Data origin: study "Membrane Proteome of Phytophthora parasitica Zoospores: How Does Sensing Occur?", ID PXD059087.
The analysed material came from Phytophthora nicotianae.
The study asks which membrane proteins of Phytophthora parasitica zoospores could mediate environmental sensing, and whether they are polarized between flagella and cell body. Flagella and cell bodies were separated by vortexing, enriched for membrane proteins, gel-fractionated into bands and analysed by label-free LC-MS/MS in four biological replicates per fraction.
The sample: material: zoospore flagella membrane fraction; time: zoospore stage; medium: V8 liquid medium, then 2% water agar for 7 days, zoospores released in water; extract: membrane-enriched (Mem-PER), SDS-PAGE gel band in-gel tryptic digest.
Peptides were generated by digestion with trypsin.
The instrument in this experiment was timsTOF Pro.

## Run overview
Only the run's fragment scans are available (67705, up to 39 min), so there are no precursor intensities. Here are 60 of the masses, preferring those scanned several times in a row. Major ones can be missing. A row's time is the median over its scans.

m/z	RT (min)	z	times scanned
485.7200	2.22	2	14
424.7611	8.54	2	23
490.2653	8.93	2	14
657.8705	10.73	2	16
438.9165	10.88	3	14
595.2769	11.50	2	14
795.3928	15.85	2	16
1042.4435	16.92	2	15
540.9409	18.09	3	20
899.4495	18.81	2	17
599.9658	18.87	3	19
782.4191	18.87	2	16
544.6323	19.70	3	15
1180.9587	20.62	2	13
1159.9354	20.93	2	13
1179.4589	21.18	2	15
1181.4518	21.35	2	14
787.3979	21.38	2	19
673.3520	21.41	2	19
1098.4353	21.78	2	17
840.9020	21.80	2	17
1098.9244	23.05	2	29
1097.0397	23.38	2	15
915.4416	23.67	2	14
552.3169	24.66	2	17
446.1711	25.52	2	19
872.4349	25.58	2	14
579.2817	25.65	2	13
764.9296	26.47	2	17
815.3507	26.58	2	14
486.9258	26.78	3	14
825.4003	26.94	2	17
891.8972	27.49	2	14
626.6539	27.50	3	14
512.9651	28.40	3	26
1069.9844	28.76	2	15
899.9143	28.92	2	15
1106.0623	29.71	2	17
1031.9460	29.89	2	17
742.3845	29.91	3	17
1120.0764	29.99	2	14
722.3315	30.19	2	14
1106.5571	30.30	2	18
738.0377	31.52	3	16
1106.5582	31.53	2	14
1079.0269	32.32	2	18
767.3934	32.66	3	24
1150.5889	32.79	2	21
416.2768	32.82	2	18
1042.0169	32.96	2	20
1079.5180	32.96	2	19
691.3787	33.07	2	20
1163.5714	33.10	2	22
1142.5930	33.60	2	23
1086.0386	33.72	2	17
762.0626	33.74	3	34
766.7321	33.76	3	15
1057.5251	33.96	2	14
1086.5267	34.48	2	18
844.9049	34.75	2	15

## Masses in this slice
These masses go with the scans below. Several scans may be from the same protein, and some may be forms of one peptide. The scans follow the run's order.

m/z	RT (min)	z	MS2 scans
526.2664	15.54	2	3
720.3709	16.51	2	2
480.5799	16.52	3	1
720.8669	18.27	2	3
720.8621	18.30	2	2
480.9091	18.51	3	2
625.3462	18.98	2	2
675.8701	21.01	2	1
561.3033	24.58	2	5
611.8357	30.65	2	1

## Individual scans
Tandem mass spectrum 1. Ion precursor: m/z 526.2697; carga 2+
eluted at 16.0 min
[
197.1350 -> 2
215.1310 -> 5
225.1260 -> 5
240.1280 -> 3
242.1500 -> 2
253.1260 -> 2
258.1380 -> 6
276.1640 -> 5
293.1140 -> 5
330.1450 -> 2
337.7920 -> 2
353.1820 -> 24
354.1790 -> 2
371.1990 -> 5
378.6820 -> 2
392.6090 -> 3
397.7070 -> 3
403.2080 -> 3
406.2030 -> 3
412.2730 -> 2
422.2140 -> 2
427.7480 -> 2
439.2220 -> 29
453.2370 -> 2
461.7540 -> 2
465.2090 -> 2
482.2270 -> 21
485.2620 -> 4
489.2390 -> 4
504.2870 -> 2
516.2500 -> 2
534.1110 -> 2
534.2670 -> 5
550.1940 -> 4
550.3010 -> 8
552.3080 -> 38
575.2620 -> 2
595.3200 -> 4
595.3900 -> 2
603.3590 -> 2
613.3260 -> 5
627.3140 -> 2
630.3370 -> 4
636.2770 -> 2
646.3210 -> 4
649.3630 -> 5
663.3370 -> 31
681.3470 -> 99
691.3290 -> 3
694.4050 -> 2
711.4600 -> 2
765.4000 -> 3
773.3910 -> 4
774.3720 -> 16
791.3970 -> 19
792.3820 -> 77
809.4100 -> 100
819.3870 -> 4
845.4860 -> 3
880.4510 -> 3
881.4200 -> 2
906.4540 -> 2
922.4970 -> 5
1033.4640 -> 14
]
Call: ELQELYEK, probability 98%
Protein: Glutathione peroxidase (AM587_10013176, W2N3P5)
Fragment ions: 809.41 -> y6, 681.35 -> y5, 792.38 -> y6-NH3, 552.31 -> y4, 663.34 -> y5-H2O, 439.22 -> y3, 353.18 -> b3-H2O, 482.23 -> b4-H2O, 791.40 -> y6-H2O, 371.20 -> b3, 613.33 -> b5, 922.50 -> y7, 225.13 -> b2-H2O, 293.11 -> YE internal, 595.32 -> b5-H2O, 406.20 -> ELY internal, 242.15 -> LQ internal, 461.75 -> y7²⁺, 453.24 -> y7-NH3²⁺

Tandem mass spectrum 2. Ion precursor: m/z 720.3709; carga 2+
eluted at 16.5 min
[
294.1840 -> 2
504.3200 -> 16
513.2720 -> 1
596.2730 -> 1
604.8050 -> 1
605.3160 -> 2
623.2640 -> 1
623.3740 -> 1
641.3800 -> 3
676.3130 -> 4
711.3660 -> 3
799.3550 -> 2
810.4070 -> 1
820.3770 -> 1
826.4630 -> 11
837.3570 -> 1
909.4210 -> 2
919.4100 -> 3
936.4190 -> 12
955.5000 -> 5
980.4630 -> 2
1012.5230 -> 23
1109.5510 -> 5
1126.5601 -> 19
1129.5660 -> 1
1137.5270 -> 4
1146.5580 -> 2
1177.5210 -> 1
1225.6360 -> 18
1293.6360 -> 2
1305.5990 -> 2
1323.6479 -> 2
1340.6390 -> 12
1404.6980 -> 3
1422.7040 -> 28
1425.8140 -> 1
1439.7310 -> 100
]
Call: VDVNGENAHPLFK, probability 99%
Protein: Glutathione peroxidase (AM587_10013176, W2N3P5)
Fragment ions: 1439.73 -> precursor, 1012.52 -> y9, 1126.56 -> y10, 1225.64 -> y11, 504.32 -> y4, 936.42 -> b9, 826.46 -> y7, 955.50 -> y8, 1109.55 -> y10-NH3, 641.38 -> y5, 711.37 -> precursor-H2O²⁺, 1146.56 -> b11, 1323.65 -> y12-NH3, 799.36 -> b8, 1293.64 -> b12, 294.18 -> y2, 596.27 -> b6-H2O, 604.81 -> y11-NH3²⁺

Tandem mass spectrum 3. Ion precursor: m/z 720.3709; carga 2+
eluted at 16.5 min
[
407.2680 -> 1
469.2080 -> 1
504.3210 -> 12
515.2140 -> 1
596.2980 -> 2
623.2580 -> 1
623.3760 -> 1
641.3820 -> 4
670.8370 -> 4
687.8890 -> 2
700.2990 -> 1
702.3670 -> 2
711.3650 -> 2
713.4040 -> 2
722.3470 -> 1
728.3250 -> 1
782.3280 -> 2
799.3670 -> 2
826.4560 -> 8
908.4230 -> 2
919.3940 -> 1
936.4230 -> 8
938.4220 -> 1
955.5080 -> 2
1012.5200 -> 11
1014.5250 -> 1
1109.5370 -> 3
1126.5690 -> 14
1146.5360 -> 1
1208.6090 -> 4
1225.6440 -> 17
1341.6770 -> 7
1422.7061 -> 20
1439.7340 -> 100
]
Same precursor as scan 2 and at about the same time. The peaks in common include that scan's b9, y4, y5, y7, y8, y9, y10 and y11.
Call: VDVNGENAHPLFK, probability 99%
Protein: Glutathione peroxidase (AM587_10013176, W2N3P5)
Fragment ions: 1439.73 -> precursor, 1225.64 -> y11, 1126.57 -> y10, 504.32 -> y4, 1012.52 -> y9, 936.42 -> b9, 826.46 -> y7, 1208.61 -> y11-NH3, 641.38 -> y5, 670.84 -> y12²⁺, 1109.54 -> y10-NH3, 799.37 -> b8, 955.51 -> y8, 782.33 -> b8-NH3, 908.42 -> a9, 711.37 -> precursor-H2O²⁺, 919.39 -> b9-NH3, 728.33 -> b7, 407.27 -> y3

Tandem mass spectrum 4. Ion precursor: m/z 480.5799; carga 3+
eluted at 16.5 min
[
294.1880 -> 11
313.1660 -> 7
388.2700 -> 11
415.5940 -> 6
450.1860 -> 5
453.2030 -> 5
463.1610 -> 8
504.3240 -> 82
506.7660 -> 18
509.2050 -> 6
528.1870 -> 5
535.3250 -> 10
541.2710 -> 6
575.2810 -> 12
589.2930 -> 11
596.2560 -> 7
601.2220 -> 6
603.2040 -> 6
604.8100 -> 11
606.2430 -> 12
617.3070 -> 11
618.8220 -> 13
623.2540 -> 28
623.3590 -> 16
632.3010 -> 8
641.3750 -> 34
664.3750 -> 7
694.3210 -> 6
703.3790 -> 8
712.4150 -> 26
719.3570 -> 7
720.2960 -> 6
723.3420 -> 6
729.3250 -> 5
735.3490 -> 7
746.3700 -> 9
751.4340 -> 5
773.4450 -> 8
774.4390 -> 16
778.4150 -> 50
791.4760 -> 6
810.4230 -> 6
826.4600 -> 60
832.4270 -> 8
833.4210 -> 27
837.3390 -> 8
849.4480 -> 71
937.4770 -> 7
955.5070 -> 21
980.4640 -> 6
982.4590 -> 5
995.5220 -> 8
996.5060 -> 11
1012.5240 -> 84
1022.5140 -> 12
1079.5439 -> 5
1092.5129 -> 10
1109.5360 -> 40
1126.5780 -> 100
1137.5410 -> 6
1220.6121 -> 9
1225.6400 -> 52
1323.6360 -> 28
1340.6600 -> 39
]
The same neutral mass as scan 2, at another charge and at about the same time. The peaks in common include scan 2's y4, y5, y7, y8, y9, y10 and y11.
Call: VDVNGENAHPLFK, probability 99%
Protein: Glutathione peroxidase (AM587_10013176, W2N3P5)
Fragment ions: 1126.58 -> y10, 1012.52 -> y9, 504.32 -> y4, 826.46 -> y7, 1225.64 -> y11, 1109.54 -> y10-NH3, 1340.66 -> y12, 641.38 -> y5, 1323.64 -> y12-NH3, 712.42 -> y6, 955.51 -> y8, 506.77 -> y9²⁺, 604.81 -> y11-NH3²⁺, 937.48 -> y8-H2O

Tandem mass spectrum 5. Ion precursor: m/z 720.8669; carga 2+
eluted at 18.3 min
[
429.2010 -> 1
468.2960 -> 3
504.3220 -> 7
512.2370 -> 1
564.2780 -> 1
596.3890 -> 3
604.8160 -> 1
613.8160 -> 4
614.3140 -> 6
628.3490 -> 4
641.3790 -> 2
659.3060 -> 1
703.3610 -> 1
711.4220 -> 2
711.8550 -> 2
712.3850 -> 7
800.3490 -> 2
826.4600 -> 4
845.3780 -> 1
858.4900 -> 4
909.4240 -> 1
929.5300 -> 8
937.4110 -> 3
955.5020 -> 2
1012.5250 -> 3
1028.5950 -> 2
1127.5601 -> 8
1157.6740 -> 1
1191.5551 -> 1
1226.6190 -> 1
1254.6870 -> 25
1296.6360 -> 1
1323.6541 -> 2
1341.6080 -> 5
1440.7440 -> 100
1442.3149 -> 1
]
Against scan 2, this peptide measures about 0.99 Da heavier. Recurring here: scan 2's y4, y5, y7, y8 and y9. Shifted by that mass: that scan's b8 to 800.35, b9 to 937.41, y10 to 1127.56, y11 to 1226.62.
Call: VDVN(+0.98)GENAHPLFK, probability 99%
Protein: Glutathione peroxidase (AM587_10013176, W2N3P5)
Fragment ions: 1127.56 -> y10, 504.32 -> y4, 826.46 -> y7, 613.82 -> y11²⁺, 1012.53 -> y9, 937.41 -> b9, 641.38 -> y5, 711.86 -> precursor-H2O²⁺, 955.50 -> y8, 800.35 -> b8, 1323.65 -> y12-H2O, 564.28 -> y10²⁺, 1226.62 -> y11, 429.20 -> b4, 604.82 -> y11-H2O²⁺

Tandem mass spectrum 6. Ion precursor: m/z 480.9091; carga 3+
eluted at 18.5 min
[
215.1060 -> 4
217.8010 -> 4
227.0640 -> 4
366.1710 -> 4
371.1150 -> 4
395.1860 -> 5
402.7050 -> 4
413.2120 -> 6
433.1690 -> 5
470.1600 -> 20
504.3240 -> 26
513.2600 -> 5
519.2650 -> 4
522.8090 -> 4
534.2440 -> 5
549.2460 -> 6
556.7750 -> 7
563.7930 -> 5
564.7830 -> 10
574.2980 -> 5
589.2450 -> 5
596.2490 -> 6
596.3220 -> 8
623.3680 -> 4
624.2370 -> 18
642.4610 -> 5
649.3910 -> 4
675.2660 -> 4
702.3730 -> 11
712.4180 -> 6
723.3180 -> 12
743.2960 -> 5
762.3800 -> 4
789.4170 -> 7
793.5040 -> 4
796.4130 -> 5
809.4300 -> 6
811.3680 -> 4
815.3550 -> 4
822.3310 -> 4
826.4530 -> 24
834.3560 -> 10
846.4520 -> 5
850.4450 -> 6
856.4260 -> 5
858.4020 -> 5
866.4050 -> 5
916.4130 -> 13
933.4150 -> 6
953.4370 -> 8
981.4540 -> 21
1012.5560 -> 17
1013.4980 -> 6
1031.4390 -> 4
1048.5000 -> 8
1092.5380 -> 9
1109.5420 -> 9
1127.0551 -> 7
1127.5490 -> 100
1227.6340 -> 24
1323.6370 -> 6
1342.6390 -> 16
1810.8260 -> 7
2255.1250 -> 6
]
The same neutral mass as scan 5, in a different charge state and at about the same time. The peaks in common include that scan's y4, y7 and y10.
Call: VDVN(+0.98)GENAHPLFK, probability 65%
Protein: Glutathione peroxidase (AM587_10013176, W2N3P5), if the peptide is right
Fragment ions: 1127.55 -> y10, 504.32 -> y4, 826.45 -> y7, 1109.54 -> y10-H2O, 1323.64 -> y12-H2O, 712.42 -> y6, 809.43 -> y7-NH3, 215.11 -> b2

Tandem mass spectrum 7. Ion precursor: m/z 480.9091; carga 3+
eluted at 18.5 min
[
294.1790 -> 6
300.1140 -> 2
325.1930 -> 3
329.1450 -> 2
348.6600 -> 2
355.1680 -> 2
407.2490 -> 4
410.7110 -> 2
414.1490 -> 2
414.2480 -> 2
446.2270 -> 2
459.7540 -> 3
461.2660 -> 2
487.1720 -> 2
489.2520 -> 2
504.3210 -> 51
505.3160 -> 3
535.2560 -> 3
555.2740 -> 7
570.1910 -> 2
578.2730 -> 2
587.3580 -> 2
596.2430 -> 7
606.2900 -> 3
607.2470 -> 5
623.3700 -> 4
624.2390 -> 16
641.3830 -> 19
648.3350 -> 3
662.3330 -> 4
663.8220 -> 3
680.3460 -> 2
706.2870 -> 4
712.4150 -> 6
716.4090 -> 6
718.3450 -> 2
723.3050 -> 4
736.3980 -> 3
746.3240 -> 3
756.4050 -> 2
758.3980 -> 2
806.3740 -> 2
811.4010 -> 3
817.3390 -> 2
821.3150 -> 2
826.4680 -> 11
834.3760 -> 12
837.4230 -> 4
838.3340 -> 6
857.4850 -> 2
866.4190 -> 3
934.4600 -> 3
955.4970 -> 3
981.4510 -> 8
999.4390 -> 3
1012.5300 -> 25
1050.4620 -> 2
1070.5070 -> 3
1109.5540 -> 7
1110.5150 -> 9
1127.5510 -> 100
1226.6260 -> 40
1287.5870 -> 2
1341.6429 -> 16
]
The same neutral mass as scan 5, at another charge and at about the same time. Shared peaks include that scan's y4, y5, y7, y8, y9, y10 and y11.
Call: VDVN(+0.98)GENAHPLFK, probability 98%
Protein: Glutathione peroxidase (AM587_10013176, W2N3P5)
Fragment ions: 1127.55 -> y10, 504.32 -> y4, 1226.63 -> y11, 1012.53 -> y9, 641.38 -> y5, 1341.64 -> y12, 826.47 -> y7, 1110.52 -> y10-NH3, 555.27 -> y10-H2O²⁺, 1109.55 -> y10-H2O, 294.18 -> y2, 712.42 -> y6, 662.33 -> y12-H2O²⁺, 955.50 -> y8

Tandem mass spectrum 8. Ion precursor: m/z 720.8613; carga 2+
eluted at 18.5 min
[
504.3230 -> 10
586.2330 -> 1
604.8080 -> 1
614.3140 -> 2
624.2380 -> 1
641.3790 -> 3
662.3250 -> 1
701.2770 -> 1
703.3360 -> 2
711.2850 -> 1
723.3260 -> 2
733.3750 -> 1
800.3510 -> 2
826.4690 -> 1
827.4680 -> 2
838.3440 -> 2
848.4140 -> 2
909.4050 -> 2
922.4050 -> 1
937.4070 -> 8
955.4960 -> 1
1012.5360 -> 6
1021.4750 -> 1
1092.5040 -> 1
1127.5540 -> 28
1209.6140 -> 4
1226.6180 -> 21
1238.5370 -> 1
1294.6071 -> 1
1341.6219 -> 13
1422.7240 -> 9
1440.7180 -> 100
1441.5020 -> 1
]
Same neutral mass as scan 7, in a different charge state and at about the same time. Recurring here: that scan's y4, y5, y7, y8, y9, y10, y11 and y12.
Call: VDVN(+0.98)GENAHPLFK, probability 99%
Protein: Glutathione peroxidase (AM587_10013176, W2N3P5)
Fragment ions: 1440.72 -> precursor, 1127.55 -> y10, 1226.62 -> y11, 1341.62 -> y12, 504.32 -> y4, 937.41 -> b9, 1012.54 -> y9, 1209.61 -> y11-NH3, 641.38 -> y5, 909.41 -> a9, 800.35 -> b8, 955.50 -> y8, 711.29 -> b7-H2O, 1294.61 -> b12, 604.81 -> y11-H2O²⁺, 662.33 -> y12-H2O²⁺, 826.47 -> y7

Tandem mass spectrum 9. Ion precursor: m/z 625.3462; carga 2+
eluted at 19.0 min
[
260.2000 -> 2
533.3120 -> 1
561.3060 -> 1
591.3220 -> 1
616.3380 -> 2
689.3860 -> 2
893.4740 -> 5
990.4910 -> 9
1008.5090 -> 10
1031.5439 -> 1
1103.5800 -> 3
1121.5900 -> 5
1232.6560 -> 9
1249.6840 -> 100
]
Call: KLDGFVTNDIK, probability 99%
Protein: Glutathione peroxidase (AM587_10013176, W2N3P5)
Fragment ions: 1249.68 -> precursor, 1008.51 -> y9, 990.49 -> b9, 893.47 -> y8, 1121.59 -> y10, 1103.58 -> b10, 616.34 -> precursor-H2O²⁺, 260.20 -> y2, 689.39 -> y6, 533.31 -> a5, 561.31 -> b5

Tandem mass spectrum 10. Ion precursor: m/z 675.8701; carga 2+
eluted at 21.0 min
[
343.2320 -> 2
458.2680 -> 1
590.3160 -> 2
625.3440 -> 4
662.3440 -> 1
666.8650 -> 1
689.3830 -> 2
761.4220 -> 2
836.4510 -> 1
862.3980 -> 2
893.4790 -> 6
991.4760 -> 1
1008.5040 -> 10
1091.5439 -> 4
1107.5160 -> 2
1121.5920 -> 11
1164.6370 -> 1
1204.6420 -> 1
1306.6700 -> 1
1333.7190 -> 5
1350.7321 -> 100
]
Against scan 9, the neutral mass is about 101.05 Da heavier. Recurring here: scan 9's y6, y8, y9 and y10. Moved by the same mass: that scan's b5 to 662.34 (b6 here), b9 to 1091.54 (b10 here), b10 to 1204.64 (b11 here).
Call: TKLDGFVTNDIK, probability 99%
Protein: Glutathione peroxidase (AM587_10013176, W2N3P5)
Fragment ions: 1350.73 -> precursor, 1121.59 -> y10, 1008.50 -> y9, 893.48 -> y8, 1091.54 -> b10, 625.34 -> y11²⁺, 689.38 -> y6, 343.23 -> b3, 761.42 -> b7, 590.32 -> y5, 458.27 -> b4, 836.45 -> y7, 1204.64 -> b11, 666.87 -> precursor-H2O²⁺, 991.48 -> y9-NH3, 662.34 -> b6

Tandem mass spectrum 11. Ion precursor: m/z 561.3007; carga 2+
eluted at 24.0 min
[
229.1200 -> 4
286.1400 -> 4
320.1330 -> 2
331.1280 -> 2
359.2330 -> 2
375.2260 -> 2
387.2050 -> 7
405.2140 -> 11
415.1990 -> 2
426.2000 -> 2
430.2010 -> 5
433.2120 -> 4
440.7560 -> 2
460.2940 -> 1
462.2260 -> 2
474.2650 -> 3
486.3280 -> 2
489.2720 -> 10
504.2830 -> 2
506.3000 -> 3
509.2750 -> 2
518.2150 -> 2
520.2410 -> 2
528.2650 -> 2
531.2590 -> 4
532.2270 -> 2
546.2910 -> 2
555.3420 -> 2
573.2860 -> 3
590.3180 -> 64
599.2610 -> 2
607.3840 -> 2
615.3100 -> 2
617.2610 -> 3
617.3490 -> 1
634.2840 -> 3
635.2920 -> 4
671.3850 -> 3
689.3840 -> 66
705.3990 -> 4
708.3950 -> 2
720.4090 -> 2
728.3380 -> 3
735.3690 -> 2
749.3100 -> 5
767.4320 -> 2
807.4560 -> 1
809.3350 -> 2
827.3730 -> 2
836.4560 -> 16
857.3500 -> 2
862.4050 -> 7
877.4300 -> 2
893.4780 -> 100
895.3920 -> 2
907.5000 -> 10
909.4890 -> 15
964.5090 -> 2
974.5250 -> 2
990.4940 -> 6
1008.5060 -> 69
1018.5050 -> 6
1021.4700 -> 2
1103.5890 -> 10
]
Relative to scan 9, the neutral mass is about 128.09 Da lighter. The peaks in common include scan 9's y6, y8 and y9. Moved by the same mass: that scan's b5 to 433.21 (b4 here), b9 to 862.41 (b8 here).
Call: LDGFVTNDIK, probability 99%
Protein: Glutathione peroxidase (AM587_10013176, W2N3P5)
Fragment ions: 893.48 -> y8, 1008.51 -> y9, 689.38 -> y6, 590.32 -> y5, 836.46 -> y7, 405.21 -> a4, 489.27 -> y4, 862.41 -> b8, 990.49 -> y9-H2O, 229.12 -> b2, 433.21 -> b4, 286.14 -> b3, 573.29 -> y5-NH3, 331.13 -> TND internal, 375.23 -> y3, 415.20 -> b4-H2O

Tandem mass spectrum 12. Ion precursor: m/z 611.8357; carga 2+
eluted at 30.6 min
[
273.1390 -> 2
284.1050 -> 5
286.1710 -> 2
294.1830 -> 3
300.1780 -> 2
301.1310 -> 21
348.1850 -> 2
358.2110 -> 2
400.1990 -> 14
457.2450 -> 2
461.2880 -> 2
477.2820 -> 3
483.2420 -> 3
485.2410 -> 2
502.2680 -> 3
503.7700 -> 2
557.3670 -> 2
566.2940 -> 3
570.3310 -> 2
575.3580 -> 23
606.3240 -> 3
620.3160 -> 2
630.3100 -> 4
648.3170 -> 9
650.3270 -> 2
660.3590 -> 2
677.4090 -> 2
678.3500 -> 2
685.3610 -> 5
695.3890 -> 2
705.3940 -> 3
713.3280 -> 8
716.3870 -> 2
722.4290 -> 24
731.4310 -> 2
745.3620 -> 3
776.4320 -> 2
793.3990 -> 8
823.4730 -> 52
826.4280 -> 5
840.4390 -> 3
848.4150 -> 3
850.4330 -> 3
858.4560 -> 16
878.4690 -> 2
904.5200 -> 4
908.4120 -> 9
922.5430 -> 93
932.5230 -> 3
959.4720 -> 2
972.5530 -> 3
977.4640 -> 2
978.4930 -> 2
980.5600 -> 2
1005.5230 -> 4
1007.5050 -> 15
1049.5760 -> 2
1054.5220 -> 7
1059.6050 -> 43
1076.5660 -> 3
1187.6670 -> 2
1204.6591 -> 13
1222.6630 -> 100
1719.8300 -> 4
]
Call: YHVTFPLFAK, probability 99%
Protein: Glutathione peroxidase (AM587_10013176, W2N3P5)
Fragment ions: 1222.66 -> precursor, 922.54 -> y8, 823.47 -> y7, 1059.61 -> y9, 722.43 -> y6, 575.36 -> y5, 301.13 -> b2, 858.46 -> b7, 400.20 -> b3, 648.32 -> b5, 630.31 -> b5-H2O, 1005.52 -> b8, 483.24 -> b4-H2O, 840.44 -> b7-H2O, 705.39 -> y6-NH3, 1076.57 -> b9, 273.14 -> a2

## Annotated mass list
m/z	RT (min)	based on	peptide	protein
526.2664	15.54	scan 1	ELQELYEK	Glutathione peroxidase (W2N3P5)
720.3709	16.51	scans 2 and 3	VDVNGENAHPLFK	Glutathione peroxidase (W2N3P5)
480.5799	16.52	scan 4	VDVNGENAHPLFK	Glutathione peroxidase (W2N3P5)
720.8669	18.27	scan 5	VDVN(+0.98)GENAHPLFK	Glutathione peroxidase (W2N3P5)
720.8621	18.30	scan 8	VDVN(+0.98)GENAHPLFK	Glutathione peroxidase (W2N3P5)
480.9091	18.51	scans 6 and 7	VDVN(+0.98)GENAHPLFK	Glutathione peroxidase (W2N3P5)
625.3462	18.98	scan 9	KLDGFVTNDIK	Glutathione peroxidase (W2N3P5)
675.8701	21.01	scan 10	TKLDGFVTNDIK	Glutathione peroxidase (W2N3P5)
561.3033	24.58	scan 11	LDGFVTNDIK	Glutathione peroxidase (W2N3P5)
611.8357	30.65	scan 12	YHVTFPLFAK	Glutathione peroxidase (W2N3P5)

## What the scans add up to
- Scans 1, 2, 3, 4, 5, 7, 8, 9, 10, 11 and 12: 6 peptides of Glutathione peroxidase (AM587_10013176, W2N3P5). These scans cover residues 67-74, 109-131 and 135-146 of its 206 residues. Scan 6 may belong here too.